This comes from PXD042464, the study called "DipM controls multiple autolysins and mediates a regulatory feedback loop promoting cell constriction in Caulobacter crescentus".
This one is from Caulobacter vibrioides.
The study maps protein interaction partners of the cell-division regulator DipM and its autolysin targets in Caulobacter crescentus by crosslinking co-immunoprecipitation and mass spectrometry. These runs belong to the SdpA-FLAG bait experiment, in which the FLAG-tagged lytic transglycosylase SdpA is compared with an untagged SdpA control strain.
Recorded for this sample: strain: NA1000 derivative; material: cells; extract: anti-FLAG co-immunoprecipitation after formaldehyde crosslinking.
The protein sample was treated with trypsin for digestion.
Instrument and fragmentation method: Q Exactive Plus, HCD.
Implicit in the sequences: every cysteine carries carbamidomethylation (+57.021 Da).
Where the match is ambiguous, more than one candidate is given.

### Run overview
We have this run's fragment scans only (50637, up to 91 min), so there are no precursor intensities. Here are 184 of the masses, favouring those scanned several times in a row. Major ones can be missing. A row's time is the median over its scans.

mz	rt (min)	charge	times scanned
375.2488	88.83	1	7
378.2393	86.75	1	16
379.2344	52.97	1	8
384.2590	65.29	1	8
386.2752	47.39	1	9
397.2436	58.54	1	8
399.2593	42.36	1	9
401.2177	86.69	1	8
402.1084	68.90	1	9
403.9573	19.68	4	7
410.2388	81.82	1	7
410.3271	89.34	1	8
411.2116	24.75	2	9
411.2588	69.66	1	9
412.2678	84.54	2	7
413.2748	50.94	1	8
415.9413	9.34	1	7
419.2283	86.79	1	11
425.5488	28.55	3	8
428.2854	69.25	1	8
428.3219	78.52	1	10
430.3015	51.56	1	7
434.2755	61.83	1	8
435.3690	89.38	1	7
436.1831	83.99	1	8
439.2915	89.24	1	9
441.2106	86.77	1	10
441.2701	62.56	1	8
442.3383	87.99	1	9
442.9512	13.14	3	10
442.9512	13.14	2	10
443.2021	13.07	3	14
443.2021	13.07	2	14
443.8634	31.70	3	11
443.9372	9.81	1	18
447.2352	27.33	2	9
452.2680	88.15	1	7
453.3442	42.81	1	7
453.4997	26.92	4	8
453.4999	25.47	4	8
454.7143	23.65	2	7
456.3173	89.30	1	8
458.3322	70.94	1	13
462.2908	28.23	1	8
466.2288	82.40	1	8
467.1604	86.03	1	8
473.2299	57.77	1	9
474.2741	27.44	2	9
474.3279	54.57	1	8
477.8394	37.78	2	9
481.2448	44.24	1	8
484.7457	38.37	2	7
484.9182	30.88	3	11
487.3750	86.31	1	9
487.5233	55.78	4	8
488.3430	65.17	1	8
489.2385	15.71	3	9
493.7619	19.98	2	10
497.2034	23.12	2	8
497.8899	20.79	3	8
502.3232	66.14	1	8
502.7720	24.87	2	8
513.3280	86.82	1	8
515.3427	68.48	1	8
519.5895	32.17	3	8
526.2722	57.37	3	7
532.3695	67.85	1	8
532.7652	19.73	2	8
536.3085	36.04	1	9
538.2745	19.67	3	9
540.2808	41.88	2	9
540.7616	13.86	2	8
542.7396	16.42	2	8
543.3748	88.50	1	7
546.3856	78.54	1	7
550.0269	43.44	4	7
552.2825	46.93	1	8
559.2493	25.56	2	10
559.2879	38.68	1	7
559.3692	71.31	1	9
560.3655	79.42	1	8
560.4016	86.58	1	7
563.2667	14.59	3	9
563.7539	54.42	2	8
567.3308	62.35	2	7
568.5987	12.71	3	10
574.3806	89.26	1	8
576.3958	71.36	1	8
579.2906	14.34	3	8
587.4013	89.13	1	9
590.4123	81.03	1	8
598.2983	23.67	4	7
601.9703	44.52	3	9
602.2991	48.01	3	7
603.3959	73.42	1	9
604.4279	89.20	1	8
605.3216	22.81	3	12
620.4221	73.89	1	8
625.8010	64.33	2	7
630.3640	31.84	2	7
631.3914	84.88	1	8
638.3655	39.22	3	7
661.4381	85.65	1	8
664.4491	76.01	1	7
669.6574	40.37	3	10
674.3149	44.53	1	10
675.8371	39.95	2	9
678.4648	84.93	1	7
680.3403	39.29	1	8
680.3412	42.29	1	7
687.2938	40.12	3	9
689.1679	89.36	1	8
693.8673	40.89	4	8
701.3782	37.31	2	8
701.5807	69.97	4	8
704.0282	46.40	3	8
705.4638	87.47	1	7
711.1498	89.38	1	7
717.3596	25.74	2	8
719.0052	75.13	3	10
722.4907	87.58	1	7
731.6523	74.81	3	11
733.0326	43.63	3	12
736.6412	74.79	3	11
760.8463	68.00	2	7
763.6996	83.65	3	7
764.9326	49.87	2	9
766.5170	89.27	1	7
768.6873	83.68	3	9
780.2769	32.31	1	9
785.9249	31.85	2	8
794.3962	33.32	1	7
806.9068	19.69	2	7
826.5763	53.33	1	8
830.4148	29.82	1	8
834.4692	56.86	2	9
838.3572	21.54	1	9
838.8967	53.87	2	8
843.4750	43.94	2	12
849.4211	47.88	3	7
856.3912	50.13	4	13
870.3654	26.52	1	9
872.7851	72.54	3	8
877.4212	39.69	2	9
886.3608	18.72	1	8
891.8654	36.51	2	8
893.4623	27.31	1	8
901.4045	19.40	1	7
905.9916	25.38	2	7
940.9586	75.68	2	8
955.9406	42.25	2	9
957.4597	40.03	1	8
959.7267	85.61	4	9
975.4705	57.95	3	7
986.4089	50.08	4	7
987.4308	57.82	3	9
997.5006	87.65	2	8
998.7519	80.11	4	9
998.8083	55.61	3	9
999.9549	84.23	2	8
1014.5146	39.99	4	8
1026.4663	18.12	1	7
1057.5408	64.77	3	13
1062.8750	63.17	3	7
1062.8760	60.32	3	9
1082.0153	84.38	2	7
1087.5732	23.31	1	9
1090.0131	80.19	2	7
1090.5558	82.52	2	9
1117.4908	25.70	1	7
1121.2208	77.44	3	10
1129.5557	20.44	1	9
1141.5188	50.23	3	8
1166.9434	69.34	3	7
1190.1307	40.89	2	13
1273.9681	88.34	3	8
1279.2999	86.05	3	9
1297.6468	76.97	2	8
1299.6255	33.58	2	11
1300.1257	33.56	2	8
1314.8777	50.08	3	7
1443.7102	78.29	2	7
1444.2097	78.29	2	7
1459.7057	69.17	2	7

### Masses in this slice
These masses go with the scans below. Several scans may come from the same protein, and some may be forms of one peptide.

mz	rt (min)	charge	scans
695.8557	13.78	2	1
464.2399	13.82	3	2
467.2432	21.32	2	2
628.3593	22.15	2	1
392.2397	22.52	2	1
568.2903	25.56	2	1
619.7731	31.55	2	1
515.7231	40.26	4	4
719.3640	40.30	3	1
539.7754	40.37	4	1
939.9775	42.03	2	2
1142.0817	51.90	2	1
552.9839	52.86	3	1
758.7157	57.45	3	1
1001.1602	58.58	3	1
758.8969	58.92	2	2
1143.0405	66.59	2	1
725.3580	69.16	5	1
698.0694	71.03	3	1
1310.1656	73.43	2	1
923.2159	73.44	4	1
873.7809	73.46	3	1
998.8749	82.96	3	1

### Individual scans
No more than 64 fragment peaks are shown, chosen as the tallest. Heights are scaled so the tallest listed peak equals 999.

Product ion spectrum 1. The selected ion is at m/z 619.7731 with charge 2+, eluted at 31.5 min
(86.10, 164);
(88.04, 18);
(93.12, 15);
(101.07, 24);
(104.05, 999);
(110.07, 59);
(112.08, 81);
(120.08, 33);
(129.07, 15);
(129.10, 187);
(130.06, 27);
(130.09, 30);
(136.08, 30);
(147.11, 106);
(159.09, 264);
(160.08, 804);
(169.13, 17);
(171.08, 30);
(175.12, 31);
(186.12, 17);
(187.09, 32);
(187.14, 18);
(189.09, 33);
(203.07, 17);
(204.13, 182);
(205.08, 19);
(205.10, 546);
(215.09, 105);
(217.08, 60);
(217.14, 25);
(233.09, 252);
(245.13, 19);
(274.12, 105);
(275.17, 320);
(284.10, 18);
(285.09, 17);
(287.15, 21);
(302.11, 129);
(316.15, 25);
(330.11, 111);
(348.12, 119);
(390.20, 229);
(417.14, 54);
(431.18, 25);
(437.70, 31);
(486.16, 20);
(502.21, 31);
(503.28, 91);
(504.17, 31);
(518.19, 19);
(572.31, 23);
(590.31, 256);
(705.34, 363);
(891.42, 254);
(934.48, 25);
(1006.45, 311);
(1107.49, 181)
Fragment annotation: {"147.11": "y1", "204.13": "y2", "275.17": "y3", "390.20": "y4", "503.28": "y5", "590.31": "y6", "705.34": "y7", "891.42": "y8", "1006.45": "y9", "1107.49": "y10", "233.09": "b2", "348.12": "b3", "129.10": "y1-H2O", "130.09": "y1-NH3", "186.12": "y2-H2O", "287.15": "y6-NH3++", "437.70": "y8-NH3++", "215.09": "b2-H2O", "330.11": "b3-H2O", "205.10": "a2", "101.07": "int. AG-CO", "129.07": "int. AG", "189.09": "int. TD-CO", "203.07": "int. DS", "217.08": "int. TD", "274.12": "int. DW-CO", "302.11": "int. DW", "316.15": "int. DSL", "417.14": "int. DWD", "431.18": "int. DSLD", "504.17": "int. DWDS", "518.19": "int. TDWD", "86.10": "immonium L/I", "88.04": "immonium D", "104.05": "immonium M", "159.09": "immonium W"}
Likeliest peptide: MTDWDSLDAGK
Posterior probability: 99%
Protein: Bifunctional protein PutA (putA, A0A0H3C5Q1)

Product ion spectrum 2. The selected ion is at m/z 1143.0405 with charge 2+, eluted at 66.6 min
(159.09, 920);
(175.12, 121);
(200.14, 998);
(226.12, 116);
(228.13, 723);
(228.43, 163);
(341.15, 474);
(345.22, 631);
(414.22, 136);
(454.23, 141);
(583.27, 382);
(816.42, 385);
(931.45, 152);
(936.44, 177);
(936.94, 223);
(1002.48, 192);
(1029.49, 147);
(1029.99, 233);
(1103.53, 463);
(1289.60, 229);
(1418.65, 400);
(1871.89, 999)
Fragment annotation: {"175.12": "y1", "345.22": "y3", "816.42": "y7", "931.45": "y8", "1002.48": "y9", "1103.53": "y10", "1289.60": "y11", "1418.65": "y12", "1871.89": "y16", "936.44": "y16++", "1029.49": "y17++", "228.13": "b2", "414.22": "b3", "200.14": "a2", "226.12": "int. PQ", "341.15": "int. PQD", "454.23": "int. PQDL", "583.27": "int. PQDLE", "159.09": "immonium W", "936.94": "y16++ iso1", "1029.99": "y17++ iso1"}
Likeliest peptide: NIWPQDLEWTADNEIDGLR
Posterior probability: 99%
Protein: Putative acyl-CoA synthetase CCNA_01223 (CCNA_01223, A0A0H3C605)

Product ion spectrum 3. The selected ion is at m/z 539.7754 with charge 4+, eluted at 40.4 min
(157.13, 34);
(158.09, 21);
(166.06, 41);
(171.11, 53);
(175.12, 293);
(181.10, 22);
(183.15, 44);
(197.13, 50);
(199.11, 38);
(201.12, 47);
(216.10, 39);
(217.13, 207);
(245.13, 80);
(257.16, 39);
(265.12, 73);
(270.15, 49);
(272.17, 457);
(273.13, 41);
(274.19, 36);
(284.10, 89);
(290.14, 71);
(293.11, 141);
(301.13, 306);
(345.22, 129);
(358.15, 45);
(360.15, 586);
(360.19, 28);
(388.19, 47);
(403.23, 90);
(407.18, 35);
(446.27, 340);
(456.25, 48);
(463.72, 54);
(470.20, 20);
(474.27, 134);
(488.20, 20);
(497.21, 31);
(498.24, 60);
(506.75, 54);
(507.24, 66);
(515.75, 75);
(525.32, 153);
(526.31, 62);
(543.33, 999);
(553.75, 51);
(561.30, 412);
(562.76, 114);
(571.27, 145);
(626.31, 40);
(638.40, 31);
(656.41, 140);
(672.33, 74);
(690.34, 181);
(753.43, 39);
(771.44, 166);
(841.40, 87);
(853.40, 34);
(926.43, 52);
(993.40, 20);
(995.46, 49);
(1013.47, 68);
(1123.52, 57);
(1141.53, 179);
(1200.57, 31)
Fragment annotation: {"175.12": "y1", "274.19": "y2", "345.22": "y3", "446.27": "y4", "543.33": "y5", "272.17": "y5++", "656.41": "y6", "771.44": "y7", "301.13": "b2", "358.15": "b3", "407.18": "b7++", "926.43": "b8", "463.72": "b8++", "1013.47": "b9", "507.24": "b9++", "1141.53": "b10", "571.27": "b10++", "158.09": "y1-NH3", "257.16": "y2-NH3", "525.32": "y5-H2O", "638.40": "y6-H2O", "753.43": "y7-H2O", "995.46": "b9-H2O", "498.24": "b9-H2O++", "1123.52": "b10-H2O", "562.76": "b10-NH3++", "273.13": "a2", "171.11": "int. AV", "181.10": "int. PT-H2O", "199.11": "int. PT", "201.12": "int. LS", "216.10": "int. SQ", "217.13": "int. PF-CO", "245.13": "int. PF", "270.15": "int. PTA", "360.15": "int. PFD"}
Likeliest peptide: YHGPKDDLSQPFDLPTAVR
Posterior probability: 99%
Protein: M28-family zinc peptidase (CCNA_02662, A0A0H3CB63)

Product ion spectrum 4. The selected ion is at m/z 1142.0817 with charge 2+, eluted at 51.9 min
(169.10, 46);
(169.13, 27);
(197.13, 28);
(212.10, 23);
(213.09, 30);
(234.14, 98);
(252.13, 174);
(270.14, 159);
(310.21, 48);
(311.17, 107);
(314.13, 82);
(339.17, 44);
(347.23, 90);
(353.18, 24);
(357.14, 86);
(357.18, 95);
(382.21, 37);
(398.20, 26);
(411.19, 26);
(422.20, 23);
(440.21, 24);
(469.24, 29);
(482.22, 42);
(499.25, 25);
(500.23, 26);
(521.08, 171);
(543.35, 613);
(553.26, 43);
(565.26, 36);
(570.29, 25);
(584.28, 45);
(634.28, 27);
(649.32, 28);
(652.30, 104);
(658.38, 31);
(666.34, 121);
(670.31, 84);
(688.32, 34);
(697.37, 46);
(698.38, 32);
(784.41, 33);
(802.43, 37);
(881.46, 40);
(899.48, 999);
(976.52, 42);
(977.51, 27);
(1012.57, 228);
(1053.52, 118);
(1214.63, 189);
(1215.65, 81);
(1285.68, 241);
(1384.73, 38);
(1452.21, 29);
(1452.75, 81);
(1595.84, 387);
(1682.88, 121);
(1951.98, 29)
Fragment annotation: {"234.14": "y2", "347.23": "y3", "543.35": "y5", "658.38": "y6", "802.43": "y8", "899.48": "y9", "1012.57": "y10", "1214.63": "y12", "1285.68": "y13", "1384.73": "y14", "1595.84": "y16", "1682.88": "y17", "976.52": "y20++", "500.23": "b5", "688.32": "b7", "881.46": "y9-H2O", "213.09": "b2-H2O", "314.13": "b3-H2O", "411.19": "b4-H2O", "482.22": "b5-H2O", "670.31": "b7-H2O", "169.10": "int. PA", "169.13": "int. PV-CO", "197.13": "int. PV", "212.10": "int. PN", "252.13": "int. TPA-H2O", "270.14": "int. TPA", "310.21": "int. PVL", "311.17": "int. PNV", "357.14": "int. PGSD", "357.18": "int. PATS", "382.21": "int. PNVA", "398.20": "int. SPNV", "553.26": "int. PGSDPV", "584.28": "int. PNVAAM"}
Likeliest peptide: ETTPATSPNVAAMLPGSDPVLSK
Posterior probability: 99%
Protein: M28-family zinc peptidase (CCNA_02662, A0A0H3CB63)

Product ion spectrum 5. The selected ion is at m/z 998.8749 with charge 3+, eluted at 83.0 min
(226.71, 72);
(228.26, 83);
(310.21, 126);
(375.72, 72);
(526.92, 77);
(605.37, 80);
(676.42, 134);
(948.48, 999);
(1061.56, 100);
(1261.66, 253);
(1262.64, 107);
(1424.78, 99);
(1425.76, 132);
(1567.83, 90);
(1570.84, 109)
Fragment annotation: {"948.48": "y8", "1061.56": "y9", "1261.66": "y11", "1570.84": "y14", "605.37": "b6", "676.42": "b7", "1424.78": "b15", "310.21": "int. PVL"}
Likeliest peptide: VLHALAAPAGGTFFAPVLAEIPTADFLER
Posterior probability: 60%
Protein: Bifunctional protein PutA (putA, A0A0H3C5Q1), if the peptide is right

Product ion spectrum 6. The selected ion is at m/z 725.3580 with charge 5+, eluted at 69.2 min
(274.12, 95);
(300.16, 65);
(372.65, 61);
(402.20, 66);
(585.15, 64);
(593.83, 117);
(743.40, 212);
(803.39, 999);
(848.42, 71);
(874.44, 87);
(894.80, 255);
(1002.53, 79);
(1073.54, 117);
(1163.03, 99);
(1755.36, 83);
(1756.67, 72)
Fragment annotation: {"803.39": "y7", "402.20": "y7++", "1002.53": "y9", "1073.54": "y10", "593.83": "y11++", "743.40": "y14++", "874.44": "b24+++", "300.16": "int. LDA"}
Likeliest peptide: MTDWDSLDAGKYRDEAAVIADLLAAKPLSSEDR
Posterior probability: 60%
Protein: Bifunctional protein PutA (putA, A0A0H3C5Q1), if the peptide is right

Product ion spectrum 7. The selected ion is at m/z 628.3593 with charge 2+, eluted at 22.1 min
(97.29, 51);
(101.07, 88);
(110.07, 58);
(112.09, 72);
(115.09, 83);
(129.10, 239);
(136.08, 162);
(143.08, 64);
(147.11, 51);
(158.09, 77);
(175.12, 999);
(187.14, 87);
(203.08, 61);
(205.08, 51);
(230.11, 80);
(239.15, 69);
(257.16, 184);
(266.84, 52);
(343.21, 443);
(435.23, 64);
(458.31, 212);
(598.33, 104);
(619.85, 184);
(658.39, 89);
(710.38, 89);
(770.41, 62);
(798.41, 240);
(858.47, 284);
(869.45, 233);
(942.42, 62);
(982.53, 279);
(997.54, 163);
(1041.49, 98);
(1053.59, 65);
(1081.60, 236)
Fragment annotation: {"175.12": "y1", "458.31": "y4", "658.39": "y6", "858.47": "y8", "143.08": "b2", "598.33": "b6", "798.41": "b8", "869.45": "b9", "435.23": "b9++", "982.53": "b10", "1081.60": "b11", "158.09": "y1-NH3", "257.16": "y2-NH3", "770.41": "y7-NH3", "997.54": "y9-NH3", "115.09": "a2", "619.85": "prec-NH3++", "112.09": "immonium R-NH3"}
Likeliest peptide: AAVRAEAEALVR
Posterior probability: 99%
Protein: Bifunctional protein PutA (putA, A0A0H3C5Q1)

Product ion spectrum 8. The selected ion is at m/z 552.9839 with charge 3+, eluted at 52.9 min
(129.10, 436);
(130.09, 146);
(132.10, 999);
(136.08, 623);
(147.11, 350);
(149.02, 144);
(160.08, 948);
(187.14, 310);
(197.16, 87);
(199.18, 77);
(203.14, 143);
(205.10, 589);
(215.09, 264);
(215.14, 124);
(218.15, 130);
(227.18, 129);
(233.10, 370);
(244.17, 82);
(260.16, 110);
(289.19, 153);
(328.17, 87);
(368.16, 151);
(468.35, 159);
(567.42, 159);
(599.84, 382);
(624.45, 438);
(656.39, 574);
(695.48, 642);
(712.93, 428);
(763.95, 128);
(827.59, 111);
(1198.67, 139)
Fragment annotation: {"147.11": "y1", "218.15": "y2", "289.19": "y3", "1198.67": "y11", "599.84": "y11++", "656.39": "y12++", "712.93": "y13++", "233.10": "b2", "129.10": "y1-H2O", "130.09": "y1-NH3", "215.09": "b2-H2O", "328.17": "b3-H2O", "205.10": "a2"}
Likeliest peptide: MTLLSDEVRLPIAAK
Posterior probability: 90%
Protein: Magnesium transporter MgtE intracellular domain-containing protein (CCNA_02138, A0A0H3C9Y2)

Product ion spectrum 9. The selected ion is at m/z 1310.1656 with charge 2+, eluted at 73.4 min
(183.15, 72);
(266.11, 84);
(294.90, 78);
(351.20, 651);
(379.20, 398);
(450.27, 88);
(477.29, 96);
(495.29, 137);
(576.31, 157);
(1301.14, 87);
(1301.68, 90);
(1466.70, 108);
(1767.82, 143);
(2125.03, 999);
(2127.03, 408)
Fragment annotation: {"576.31": "y5", "1466.70": "y14", "1767.82": "y17", "2125.03": "y20", "495.29": "b5", "266.11": "b3-NH3", "379.20": "b4-NH3", "477.29": "b5-H2O", "2127.03": "b21-H2O", "1301.14": "prec-H2O++", "1301.68": "prec-NH3++"}
Likeliest peptide: QGPIVPFIAETGGLNGMFVDTTAQR
Posterior probability: 60%
Protein: Bifunctional protein PutA (putA, A0A0H3C5Q1), if the peptide is right

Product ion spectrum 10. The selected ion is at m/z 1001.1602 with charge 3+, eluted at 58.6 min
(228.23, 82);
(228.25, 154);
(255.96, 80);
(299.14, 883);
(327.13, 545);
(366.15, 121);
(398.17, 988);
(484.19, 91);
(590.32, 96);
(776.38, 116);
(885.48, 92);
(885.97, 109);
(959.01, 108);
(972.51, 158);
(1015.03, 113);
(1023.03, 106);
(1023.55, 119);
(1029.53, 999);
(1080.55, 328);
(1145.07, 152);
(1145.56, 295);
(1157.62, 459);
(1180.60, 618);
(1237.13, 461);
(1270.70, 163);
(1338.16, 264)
Fragment annotation: {"590.32": "y5", "776.38": "y7", "972.51": "y9", "1029.53": "y10", "1157.62": "y11", "1270.70": "y12", "885.48": "y17++", "959.01": "y18++", "1023.03": "y19++", "1080.55": "y20++", "1145.07": "y21++", "1180.60": "y22++", "1237.13": "y23++", "1338.16": "y25++", "327.13": "b2", "398.17": "b3", "299.14": "a2", "366.15": "int. YAM", "1145.56": "y21++ iso1"}
Likeliest peptide: YYAMLAEDQFGEAEILKGPVGETNSLR
Posterior probability: 99%
Protein: Bifunctional protein PutA (putA, A0A0H3C5Q1)

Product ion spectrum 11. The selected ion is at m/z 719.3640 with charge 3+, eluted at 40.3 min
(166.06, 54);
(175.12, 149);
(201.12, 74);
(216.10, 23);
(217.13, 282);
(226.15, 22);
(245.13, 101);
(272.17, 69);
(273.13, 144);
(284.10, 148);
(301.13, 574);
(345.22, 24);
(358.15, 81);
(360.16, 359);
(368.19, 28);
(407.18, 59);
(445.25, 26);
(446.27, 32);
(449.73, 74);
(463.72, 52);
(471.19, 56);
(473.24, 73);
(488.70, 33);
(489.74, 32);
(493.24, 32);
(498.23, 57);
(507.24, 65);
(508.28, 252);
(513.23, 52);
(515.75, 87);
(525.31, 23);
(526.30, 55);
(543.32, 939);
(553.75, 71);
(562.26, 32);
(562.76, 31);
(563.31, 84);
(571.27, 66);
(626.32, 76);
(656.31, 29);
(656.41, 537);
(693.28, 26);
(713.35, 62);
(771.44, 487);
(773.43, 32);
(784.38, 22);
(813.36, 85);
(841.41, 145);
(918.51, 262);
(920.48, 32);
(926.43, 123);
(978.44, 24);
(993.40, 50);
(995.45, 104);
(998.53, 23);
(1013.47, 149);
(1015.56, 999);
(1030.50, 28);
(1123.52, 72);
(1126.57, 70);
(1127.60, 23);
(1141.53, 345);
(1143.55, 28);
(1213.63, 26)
The same neutral mass as scan 3, at another charge and at about the same time. Shared peaks include scan 3's b10++, y1, y3, y4, y5, y5++, y6 and y7.
Fragment annotation: {"175.12": "y1", "345.22": "y3", "446.27": "y4", "543.32": "y5", "272.17": "y5++", "656.41": "y6", "771.44": "y7", "918.51": "y8", "1015.56": "y9", "508.28": "y9++", "301.13": "b2", "358.15": "b3", "813.36": "b7", "407.18": "b7++", "926.43": "b8", "463.72": "b8++", "1013.47": "b9", "507.24": "b9++", "1141.53": "b10", "571.27": "b10++", "525.31": "y5-H2O", "526.30": "y5-NH3", "998.53": "y9-NH3", "563.31": "y10-H2O++", "995.45": "b9-H2O", "498.23": "b9-H2O++", "1123.52": "b10-H2O", "562.26": "b10-H2O++", "562.76": "b10-NH3++", "273.13": "a2", "201.12": "int. LS", "216.10": "int. SQ", "217.13": "int. PF-CO", "226.15": "int. PK", "245.13": "int. PF", "360.16": "int. PFD", "473.24": "int. PFDL"}
Likeliest peptide: YHGPKDDLSQPFDLPTAVR
Posterior probability: 99%
Protein: M28-family zinc peptidase (CCNA_02662, A0A0H3CB63)

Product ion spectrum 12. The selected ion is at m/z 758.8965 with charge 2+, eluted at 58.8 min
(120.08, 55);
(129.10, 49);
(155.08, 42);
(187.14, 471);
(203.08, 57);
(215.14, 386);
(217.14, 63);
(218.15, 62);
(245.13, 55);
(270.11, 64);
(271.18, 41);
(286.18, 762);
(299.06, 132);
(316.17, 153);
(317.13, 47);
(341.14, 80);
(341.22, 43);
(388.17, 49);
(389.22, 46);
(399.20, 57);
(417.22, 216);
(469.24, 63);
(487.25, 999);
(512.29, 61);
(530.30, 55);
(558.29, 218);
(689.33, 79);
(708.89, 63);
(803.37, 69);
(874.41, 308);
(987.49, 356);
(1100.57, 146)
Fragment annotation: {"218.15": "y2", "487.25": "y5", "558.29": "y6", "689.33": "y7", "803.37": "y8", "874.41": "y9", "987.49": "y10", "1100.57": "y11", "215.14": "b2", "286.18": "b3", "417.22": "b4", "530.30": "b5", "129.10": "y1-H2O", "469.24": "y5-H2O", "399.20": "b4-H2O", "512.29": "b5-H2O", "187.14": "a2", "389.22": "a4", "155.08": "int. PG", "203.08": "int. AM", "217.14": "int. MI-CO", "245.13": "int. MI", "270.11": "int. PGD", "316.17": "int. LAM", "317.13": "int. ANM", "341.14": "int. APGD", "388.17": "int. ANMA"}
Likeliest peptide: TLAMILANMAPGDAK
Posterior probability: 99%
Protein: Magnesium transporter MgtE intracellular domain-containing protein (CCNA_02138, A0A0H3C9Y2)

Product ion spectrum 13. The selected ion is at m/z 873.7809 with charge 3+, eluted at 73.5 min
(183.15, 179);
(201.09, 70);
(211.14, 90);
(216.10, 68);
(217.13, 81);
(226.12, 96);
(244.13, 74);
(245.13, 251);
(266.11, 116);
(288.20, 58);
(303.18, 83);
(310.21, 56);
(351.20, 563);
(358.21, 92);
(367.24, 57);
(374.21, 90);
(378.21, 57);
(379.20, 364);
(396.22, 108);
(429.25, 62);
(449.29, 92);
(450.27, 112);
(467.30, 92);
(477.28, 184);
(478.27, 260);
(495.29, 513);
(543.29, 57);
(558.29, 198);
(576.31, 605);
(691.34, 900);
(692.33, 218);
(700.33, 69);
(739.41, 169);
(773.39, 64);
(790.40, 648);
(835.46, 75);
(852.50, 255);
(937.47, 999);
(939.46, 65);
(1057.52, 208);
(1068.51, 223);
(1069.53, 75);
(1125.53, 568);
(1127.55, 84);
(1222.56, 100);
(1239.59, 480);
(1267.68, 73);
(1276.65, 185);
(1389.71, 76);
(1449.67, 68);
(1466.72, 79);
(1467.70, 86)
Fragment annotation: {"303.18": "y2", "374.21": "y3", "576.31": "y5", "691.34": "y6", "790.40": "y7", "937.47": "y8", "1068.51": "y9", "1125.53": "y10", "1239.59": "y11", "1466.72": "y14", "396.22": "b4", "495.29": "b5", "739.41": "b7", "852.50": "b8", "1267.68": "b13", "558.29": "y5-H2O", "773.39": "y7-NH3", "1222.56": "y11-NH3", "1449.67": "y14-NH3", "266.11": "b3-NH3", "378.21": "b4-H2O", "379.20": "b4-NH3", "477.28": "b5-H2O", "478.27": "b5-NH3", "835.46": "b8-NH3", "467.30": "a5", "183.15": "int. PI-CO", "201.09": "int. AE", "211.14": "int. PI", "216.10": "int. TGG", "217.13": "int. PF-CO", "245.13": "int. PF", "310.21": "int. PIV", "358.21": "int. PFI", "367.24": "int. GPIV", "429.25": "int. PFIA"}
Likeliest peptide: QGPIVPFIAETGGLNGMFVDTTAQR
Posterior probability: 99%
Protein: Bifunctional protein PutA (putA, A0A0H3C5Q1)

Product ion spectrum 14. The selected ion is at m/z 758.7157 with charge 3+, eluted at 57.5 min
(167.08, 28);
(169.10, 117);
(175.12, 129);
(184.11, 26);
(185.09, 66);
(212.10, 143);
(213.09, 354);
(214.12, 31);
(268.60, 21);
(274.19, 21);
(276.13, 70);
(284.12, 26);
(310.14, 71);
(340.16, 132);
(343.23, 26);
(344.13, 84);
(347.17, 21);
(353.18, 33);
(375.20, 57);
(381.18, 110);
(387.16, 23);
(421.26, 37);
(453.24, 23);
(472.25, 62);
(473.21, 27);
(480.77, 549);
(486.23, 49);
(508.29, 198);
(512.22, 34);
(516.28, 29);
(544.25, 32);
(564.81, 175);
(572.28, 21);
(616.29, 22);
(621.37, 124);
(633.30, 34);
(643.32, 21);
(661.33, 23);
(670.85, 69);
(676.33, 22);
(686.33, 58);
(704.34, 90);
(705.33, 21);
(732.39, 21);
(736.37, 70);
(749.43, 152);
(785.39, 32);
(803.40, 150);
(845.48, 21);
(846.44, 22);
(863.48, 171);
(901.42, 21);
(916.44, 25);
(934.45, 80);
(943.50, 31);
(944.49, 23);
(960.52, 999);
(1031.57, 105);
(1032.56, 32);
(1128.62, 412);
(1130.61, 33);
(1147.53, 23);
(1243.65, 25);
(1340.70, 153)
Fragment annotation: {"175.12": "y1", "274.19": "y2", "421.26": "y3", "508.29": "y4", "621.37": "y5", "749.43": "y6", "863.48": "y7", "960.52": "y8", "480.77": "y8++", "1031.57": "y9", "516.28": "y9++", "1128.62": "y10", "564.81": "y10++", "1243.65": "y11", "1340.70": "y12", "670.85": "y12++", "736.37": "y13++", "214.12": "b3", "486.23": "b6", "633.30": "b7", "704.34": "b8", "803.40": "b9", "934.45": "b10", "846.44": "y7-NH3", "943.50": "y8-NH3", "472.25": "y8-NH3++", "686.33": "b8-H2O", "785.39": "b9-H2O", "916.44": "b10-H2O", "169.10": "int. PA", "184.11": "int. PN-CO", "185.09": "int. PD-CO", "212.10": "int. PN", "213.09": "int. PD", "276.13": "int. GFA", "284.12": "int. DPA", "310.14": "int. PDP", "340.16": "int. PNQ", "344.13": "int. MPD", "375.20": "int. GFAV", "381.18": "int. PDPA"}
Likeliest peptide: AAASQGFAVMPDPAPNQLSFVR
Posterior probability: 99%
Protein: M28-family zinc peptidase (CCNA_02662, A0A0H3CB63)

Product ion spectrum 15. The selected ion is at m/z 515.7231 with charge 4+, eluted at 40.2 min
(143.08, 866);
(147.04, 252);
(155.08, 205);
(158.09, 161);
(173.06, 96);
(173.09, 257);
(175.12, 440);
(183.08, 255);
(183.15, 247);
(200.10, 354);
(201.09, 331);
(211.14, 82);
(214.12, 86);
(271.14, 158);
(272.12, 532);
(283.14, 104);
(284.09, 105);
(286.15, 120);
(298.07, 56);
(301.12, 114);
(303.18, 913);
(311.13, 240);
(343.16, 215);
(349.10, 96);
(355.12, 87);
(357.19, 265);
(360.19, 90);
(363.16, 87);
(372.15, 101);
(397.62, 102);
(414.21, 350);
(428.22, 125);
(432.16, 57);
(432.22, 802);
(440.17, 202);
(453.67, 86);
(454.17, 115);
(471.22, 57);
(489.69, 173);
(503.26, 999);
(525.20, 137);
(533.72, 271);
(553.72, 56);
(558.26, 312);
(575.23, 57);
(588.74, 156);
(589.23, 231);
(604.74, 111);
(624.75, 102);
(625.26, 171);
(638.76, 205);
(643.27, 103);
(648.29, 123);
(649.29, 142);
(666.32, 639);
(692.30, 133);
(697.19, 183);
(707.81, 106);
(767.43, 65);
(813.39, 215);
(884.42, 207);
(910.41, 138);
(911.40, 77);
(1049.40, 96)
Fragment annotation: {"175.12": "y1", "303.18": "y3", "432.22": "y4", "1049.40": "b10", "525.20": "b10++", "158.09": "y1-NH3", "286.15": "y3-NH3", "414.21": "y4-H2O", "214.12": "int. AAA", "272.12": "int. AAE", "343.16": "int. AAAE"}
Likeliest peptide: RAAAEGDMCSFDM(ox)LGEGAR
Posterior probability: 40%
Other contenders: RAAAEGDM(ox)CSFDMLGEGAR (prob. 10%)
The fragments leave the site open.
Protein: Bifunctional protein PutA (putA, A0A0H3C5Q1), if the peptide is right

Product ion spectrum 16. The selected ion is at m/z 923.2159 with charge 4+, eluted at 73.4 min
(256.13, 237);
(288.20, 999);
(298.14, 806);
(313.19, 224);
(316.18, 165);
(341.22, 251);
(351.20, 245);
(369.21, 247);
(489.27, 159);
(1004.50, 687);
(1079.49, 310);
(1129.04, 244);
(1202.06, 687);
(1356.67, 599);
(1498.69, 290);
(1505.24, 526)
Fragment annotation: {"288.20": "y2", "1498.69": "y14", "1202.06": "y22++", "1356.67": "y25++", "1505.24": "y28++", "313.19": "b3", "256.13": "int. PAS", "298.14": "int. PEA", "369.21": "int. PASL"}
Likeliest peptide: IAQPASLPEAPLVFVGYGLHMPEAGHDDFAGVDLR
Posterior probability: 60%
Protein: M28-family zinc peptidase (CCNA_02662, A0A0H3CB63), if the peptide is right

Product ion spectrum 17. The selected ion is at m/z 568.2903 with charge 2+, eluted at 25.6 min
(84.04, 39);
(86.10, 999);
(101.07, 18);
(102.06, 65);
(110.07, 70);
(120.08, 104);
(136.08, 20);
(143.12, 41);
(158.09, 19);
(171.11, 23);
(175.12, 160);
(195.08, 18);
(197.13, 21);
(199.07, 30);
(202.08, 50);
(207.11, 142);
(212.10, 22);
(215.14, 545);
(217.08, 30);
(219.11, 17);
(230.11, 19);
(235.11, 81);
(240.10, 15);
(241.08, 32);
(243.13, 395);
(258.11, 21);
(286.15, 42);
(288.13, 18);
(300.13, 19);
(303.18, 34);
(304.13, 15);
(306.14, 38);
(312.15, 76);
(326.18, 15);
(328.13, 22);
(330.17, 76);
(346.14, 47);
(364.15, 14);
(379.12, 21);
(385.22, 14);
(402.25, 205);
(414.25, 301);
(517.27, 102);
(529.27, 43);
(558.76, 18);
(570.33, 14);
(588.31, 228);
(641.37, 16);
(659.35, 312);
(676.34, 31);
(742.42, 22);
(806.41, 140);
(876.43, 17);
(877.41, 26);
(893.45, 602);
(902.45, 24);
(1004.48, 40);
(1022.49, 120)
Fragment annotation: {"175.12": "y1", "303.18": "y2", "402.25": "y3", "517.27": "y4", "588.31": "y5", "659.35": "y6", "806.41": "y7", "893.45": "y8", "1022.49": "y9", "243.13": "b2", "330.17": "b3", "158.09": "y1-NH3", "286.15": "y2-NH3", "385.22": "y3-NH3", "876.43": "y8-NH3", "1004.48": "y9-H2O", "312.15": "b3-H2O", "215.14": "a2", "199.07": "int. ES-H2O", "207.11": "int. SF-CO", "217.08": "int. ES", "219.11": "int. FA", "235.11": "int. SF", "258.11": "int. AAD", "288.13": "int. SFA-H2O", "306.14": "int. SFA", "346.14": "int. ESF-H2O", "364.15": "int. ESF", "84.04": "immonium E-H2O", "86.10": "immonium L/I", "101.07": "immonium Q", "102.06": "immonium E", "120.08": "immonium F"}
Likeliest peptide: IESFAADVQR
Posterior probability: 99%
Protein: Bifunctional protein PutA (putA, A0A0H3C5Q1)

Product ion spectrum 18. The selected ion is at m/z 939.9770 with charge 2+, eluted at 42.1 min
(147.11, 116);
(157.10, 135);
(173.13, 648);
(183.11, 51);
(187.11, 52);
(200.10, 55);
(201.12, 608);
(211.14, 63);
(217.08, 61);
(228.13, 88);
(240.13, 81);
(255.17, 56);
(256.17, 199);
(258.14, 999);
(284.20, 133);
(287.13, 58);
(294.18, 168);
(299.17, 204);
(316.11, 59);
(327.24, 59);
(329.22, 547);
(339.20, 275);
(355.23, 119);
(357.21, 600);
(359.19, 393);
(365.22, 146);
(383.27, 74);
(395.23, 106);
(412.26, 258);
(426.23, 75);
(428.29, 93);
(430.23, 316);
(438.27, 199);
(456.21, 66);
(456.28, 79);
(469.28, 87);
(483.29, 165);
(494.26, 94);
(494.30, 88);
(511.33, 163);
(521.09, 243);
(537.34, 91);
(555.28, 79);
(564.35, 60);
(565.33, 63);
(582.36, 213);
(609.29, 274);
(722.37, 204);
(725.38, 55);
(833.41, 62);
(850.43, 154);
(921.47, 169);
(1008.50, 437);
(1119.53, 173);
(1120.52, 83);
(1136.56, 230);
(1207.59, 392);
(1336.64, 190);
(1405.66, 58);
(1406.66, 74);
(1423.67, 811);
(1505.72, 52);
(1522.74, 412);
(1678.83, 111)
Fragment annotation: {"147.11": "y1", "294.18": "y2", "365.22": "y3", "494.26": "y4", "609.29": "y5", "722.37": "y6", "850.43": "y7", "921.47": "y8", "1008.50": "y9", "1136.56": "y10", "1207.59": "y11", "1336.64": "y12", "1423.67": "y13", "1522.74": "y14", "1678.83": "y16", "201.12": "b2", "258.14": "b3", "357.21": "b4", "456.28": "b5", "833.41": "y7-NH3", "1119.53": "y10-NH3", "1405.66": "y13-H2O", "1406.66": "y13-NH3", "1505.72": "y14-NH3", "183.11": "b2-H2O", "240.13": "b3-H2O", "339.20": "b4-H2O", "438.27": "b5-H2O", "725.38": "b8-H2O", "173.13": "a2", "329.22": "a4", "428.29": "a5", "157.10": "int. VG", "187.11": "int. VS", "200.10": "int. AQ", "217.08": "int. SE", "256.17": "int. VGV", "287.13": "int. AQS", "316.11": "int. DEA", "355.23": "int. VGVV"}
Likeliest peptide: TVGVVSEAQSAQIDEAFK
Posterior probability: 99%
Protein: Bifunctional protein PutA (putA, A0A0H3C5Q1)

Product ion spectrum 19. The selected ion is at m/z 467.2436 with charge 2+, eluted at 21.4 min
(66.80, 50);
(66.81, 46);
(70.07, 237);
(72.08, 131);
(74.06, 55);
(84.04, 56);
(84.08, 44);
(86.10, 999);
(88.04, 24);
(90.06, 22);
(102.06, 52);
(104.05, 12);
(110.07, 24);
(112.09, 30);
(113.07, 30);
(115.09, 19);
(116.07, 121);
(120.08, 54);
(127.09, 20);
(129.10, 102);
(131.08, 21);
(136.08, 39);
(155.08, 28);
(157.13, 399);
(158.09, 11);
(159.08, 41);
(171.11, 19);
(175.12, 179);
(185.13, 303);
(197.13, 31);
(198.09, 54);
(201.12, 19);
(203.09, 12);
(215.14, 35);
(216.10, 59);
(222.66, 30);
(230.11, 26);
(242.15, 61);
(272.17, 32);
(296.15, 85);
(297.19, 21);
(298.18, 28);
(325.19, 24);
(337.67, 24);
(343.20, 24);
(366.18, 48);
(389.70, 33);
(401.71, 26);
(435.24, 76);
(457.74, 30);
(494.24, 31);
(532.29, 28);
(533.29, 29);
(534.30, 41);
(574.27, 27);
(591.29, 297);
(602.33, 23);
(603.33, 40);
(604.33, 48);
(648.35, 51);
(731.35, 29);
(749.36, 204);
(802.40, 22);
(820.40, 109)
Fragment annotation: {"175.12": "y1", "494.24": "y4", "591.29": "y5", "296.15": "y5++", "749.36": "y7", "820.40": "y8", "185.13": "b2", "242.15": "b3", "158.09": "y1-NH3", "574.27": "y5-NH3", "337.67": "y6-H2O++", "731.35": "y7-H2O", "366.18": "y7-H2O++", "325.19": "b4-H2O", "157.13": "a2", "127.09": "int. PG-CO", "131.08": "int. GT-CO", "155.08": "int. PG", "159.08": "int. GT", "230.11": "int. AGT", "70.07": "immonium P", "74.06": "immonium T", "86.10": "immonium L/I", "88.04": "immonium D", "112.09": "immonium R-NH3", "120.08": "immonium F"}
Likeliest peptide: LAGTPGFDR
Posterior probability: 99%
Protein: M28-family zinc peptidase (CCNA_02662, A0A0H3CB63)

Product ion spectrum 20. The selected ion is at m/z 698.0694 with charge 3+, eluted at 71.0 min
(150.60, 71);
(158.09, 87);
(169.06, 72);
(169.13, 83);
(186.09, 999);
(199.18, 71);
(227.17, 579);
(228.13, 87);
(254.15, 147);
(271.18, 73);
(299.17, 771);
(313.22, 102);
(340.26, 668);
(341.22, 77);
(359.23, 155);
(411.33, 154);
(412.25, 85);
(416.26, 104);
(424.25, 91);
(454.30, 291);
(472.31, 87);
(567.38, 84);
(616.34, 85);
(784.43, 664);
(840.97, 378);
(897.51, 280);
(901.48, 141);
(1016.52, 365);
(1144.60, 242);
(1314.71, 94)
Fragment annotation: {"416.26": "y4", "616.34": "y6", "901.48": "y8", "1016.52": "y9", "1144.60": "y10", "1314.71": "y12", "784.43": "y15++", "840.97": "y16++", "897.51": "y17++", "186.09": "b2", "299.17": "b3", "412.25": "b4", "169.06": "b2-NH3", "158.09": "a2", "271.18": "a3", "199.18": "int. IL-CO", "227.17": "int. IL", "228.13": "int. NI", "254.15": "int. GPV", "340.26": "int. ILI", "341.22": "int. NIL", "454.30": "int. NILI"}
Likeliest peptide: ANILIGPVGLKDWVAEIGAR
Posterior probability: 99%
Protein: Putative acyl-CoA synthetase CCNA_01223 (CCNA_01223, A0A0H3C605)

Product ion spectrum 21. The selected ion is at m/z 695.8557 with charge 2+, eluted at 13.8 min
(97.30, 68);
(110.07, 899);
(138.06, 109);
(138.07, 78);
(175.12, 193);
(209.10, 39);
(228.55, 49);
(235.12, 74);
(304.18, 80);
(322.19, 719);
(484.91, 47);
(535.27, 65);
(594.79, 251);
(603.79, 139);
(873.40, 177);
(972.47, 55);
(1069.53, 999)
Fragment annotation: {"175.12": "y1", "873.40": "y9", "972.47": "y10", "1069.53": "y11", "535.27": "y11++", "603.79": "y12++", "322.19": "b3", "594.79": "y12-H2O++", "304.18": "b3-H2O", "209.10": "int. AH", "235.12": "int. HP", "110.07": "immonium H"}
Likeliest peptide: LAHPVGSPEAAADR
Posterior probability: 90%
Protein: M28-family zinc peptidase (CCNA_02662, A0A0H3CB63)

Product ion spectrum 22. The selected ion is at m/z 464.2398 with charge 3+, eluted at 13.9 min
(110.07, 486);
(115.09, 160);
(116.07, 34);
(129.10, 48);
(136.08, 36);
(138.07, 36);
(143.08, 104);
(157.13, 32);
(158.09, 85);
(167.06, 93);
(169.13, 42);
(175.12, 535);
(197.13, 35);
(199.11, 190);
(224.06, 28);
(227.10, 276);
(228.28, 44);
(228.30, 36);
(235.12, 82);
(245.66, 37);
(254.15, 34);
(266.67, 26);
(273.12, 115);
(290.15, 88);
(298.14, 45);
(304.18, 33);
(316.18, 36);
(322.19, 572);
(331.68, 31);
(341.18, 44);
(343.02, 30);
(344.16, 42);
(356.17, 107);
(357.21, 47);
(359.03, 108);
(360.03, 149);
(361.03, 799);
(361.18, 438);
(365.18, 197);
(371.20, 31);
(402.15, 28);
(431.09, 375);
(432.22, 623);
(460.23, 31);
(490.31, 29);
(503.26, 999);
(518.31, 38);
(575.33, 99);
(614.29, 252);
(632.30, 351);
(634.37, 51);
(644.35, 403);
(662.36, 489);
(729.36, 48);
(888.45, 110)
Fragment annotation: {"175.12": "y1", "290.15": "y2", "361.18": "y3", "432.22": "y4", "503.26": "y5", "632.30": "y6", "729.36": "y7", "365.18": "y7++", "322.19": "b3", "518.31": "b5", "575.33": "b6", "662.36": "b7", "331.68": "b7++", "888.45": "b9", "158.09": "y1-NH3", "273.12": "y2-NH3", "344.16": "y3-NH3", "614.29": "y6-H2O", "356.17": "y7-H2O++", "304.18": "b3-H2O", "644.35": "b7-H2O", "371.20": "b8-H2O++", "157.13": "a2", "490.31": "a5", "634.37": "a7", "115.09": "int. AA-CO", "143.08": "int. AA", "169.13": "int. PV-CO", "197.13": "int. PV", "199.11": "int. PE-CO", "227.10": "int. PE", "235.12": "int. HP", "254.15": "int. PVG", "298.14": "int. PEA", "341.18": "int. PVGS", "110.07": "immonium H"}
Likeliest peptide: LAHPVGSPEAAADR
Posterior probability: 99%
Protein: M28-family zinc peptidase (CCNA_02662, A0A0H3CB63)

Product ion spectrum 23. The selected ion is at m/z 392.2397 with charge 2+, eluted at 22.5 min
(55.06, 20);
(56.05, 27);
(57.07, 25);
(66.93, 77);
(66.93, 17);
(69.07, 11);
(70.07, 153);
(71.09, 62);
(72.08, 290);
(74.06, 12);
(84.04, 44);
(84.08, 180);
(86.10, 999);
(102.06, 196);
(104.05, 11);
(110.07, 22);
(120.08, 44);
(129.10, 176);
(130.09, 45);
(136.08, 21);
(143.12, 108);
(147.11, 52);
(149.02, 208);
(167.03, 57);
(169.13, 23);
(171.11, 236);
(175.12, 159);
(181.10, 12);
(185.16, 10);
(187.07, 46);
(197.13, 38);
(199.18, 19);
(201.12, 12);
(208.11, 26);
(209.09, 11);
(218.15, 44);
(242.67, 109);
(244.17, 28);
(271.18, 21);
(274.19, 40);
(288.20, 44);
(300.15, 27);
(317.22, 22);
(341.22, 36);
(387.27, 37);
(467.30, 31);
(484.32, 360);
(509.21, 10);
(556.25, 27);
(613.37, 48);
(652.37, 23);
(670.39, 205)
Fragment annotation: {"175.12": "y1", "288.20": "y2", "387.27": "y3", "484.32": "y4", "242.67": "y4++", "613.37": "y5", "670.39": "y6", "171.11": "b2", "300.15": "b3", "271.18": "y2-NH3", "467.30": "y4-NH3", "652.37": "y6-H2O", "143.12": "a2", "169.13": "int. PV-CO", "187.07": "int. GE", "197.13": "int. PV", "70.07": "immonium P", "72.08": "immonium V", "84.04": "immonium E-H2O", "86.10": "immonium L/I", "102.06": "immonium E"}
Likeliest peptide: LGEPVIR
Posterior probability: 90%
Other contenders: LGEPVLR (prob. 10%)
The sequence fits with Ile and with Leu.
Protein: Bifunctional protein PutA (putA, A0A0H3C5Q1)

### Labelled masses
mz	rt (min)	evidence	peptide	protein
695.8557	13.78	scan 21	LAHPVGSPEAAADR	M28-family zinc peptidase (A0A0H3CB63)
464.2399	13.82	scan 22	LAHPVGSPEAAADR	M28-family zinc peptidase (A0A0H3CB63)
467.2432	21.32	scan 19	LAGTPGFDR	M28-family zinc peptidase (A0A0H3CB63)
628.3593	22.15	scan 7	AAVRAEAEALVR	putA
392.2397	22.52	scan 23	LGEPVIR	putA
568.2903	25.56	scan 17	IESFAADVQR	putA
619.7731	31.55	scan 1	MTDWDSLDAGK	putA
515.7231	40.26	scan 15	RAAAEGDMCSFDM(ox)LGEGAR (only a guess)	putA, if the peptide is right
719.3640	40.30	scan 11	YHGPKDDLSQPFDLPTAVR	M28-family zinc peptidase (A0A0H3CB63)
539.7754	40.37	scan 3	YHGPKDDLSQPFDLPTAVR	M28-family zinc peptidase (A0A0H3CB63)
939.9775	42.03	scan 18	TVGVVSEAQSAQIDEAFK	putA
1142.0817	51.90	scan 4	ETTPATSPNVAAMLPGSDPVLSK	M28-family zinc peptidase (A0A0H3CB63)
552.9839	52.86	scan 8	MTLLSDEVRLPIAAK	Magnesium transporter MgtE intracellular domain-containing protein (A0A0H3C9Y2)
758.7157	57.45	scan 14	AAASQGFAVMPDPAPNQLSFVR	M28-family zinc peptidase (A0A0H3CB63)
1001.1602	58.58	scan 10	YYAMLAEDQFGEAEILKGPVGETNSLR	putA
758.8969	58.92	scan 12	TLAMILANMAPGDAK	Magnesium transporter MgtE intracellular domain-containing protein (A0A0H3C9Y2)
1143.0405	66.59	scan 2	NIWPQDLEWTADNEIDGLR	CCNA_01223
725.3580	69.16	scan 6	MTDWDSLDAGKYRDEAAVIADLLAAKPLSSEDR (uncertain)	putA, if the peptide is right
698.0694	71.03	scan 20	ANILIGPVGLKDWVAEIGAR	CCNA_01223
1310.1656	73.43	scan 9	QGPIVPFIAETGGLNGMFVDTTAQR (uncertain)	putA, if the peptide is right
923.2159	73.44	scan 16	IAQPASLPEAPLVFVGYGLHMPEAGHDDFAGVDLR (uncertain)	M28-family zinc peptidase (A0A0H3CB63), if the peptide is right
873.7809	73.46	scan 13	QGPIVPFIAETGGLNGMFVDTTAQR	putA
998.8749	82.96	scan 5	VLHALAAPAGGTFFAPVLAEIPTADFLER (uncertain)	putA, if the peptide is right

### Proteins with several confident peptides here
- Scans 1, 7, 10, 13, 17, 18 and 23: 7 peptides of Bifunctional protein PutA (putA, A0A0H3C5Q1). These scans cover residues 1-11, 34-45, 150-156, 568-585, 648-674, 780-804 and 954-963 of its 1029 residues. Scans 5, 6, 9 and 15 may belong here too.
- Scans 2 and 20: 2 peptides of Putative acyl-CoA synthetase CCNA_01223 (CCNA_01223, A0A0H3C605). These scans cover residues 130-149 and 470-488 of its 572 residues.
- Scans 3, 4, 11, 14, 19, 21 and 22: 5 peptides of M28-family zinc peptidase (CCNA_02662, A0A0H3CB63). These scans cover residues 51-59, 283-305, 423-444, 462-475 and 482-500 of its 534 residues. Scan 16 may belong here too.
- Scans 8 and 12: 2 peptides of Magnesium transporter MgtE intracellular domain-containing protein (CCNA_02138, A0A0H3C9Y2). These scans cover residues 175-189 and 194-208 of its 264 residues.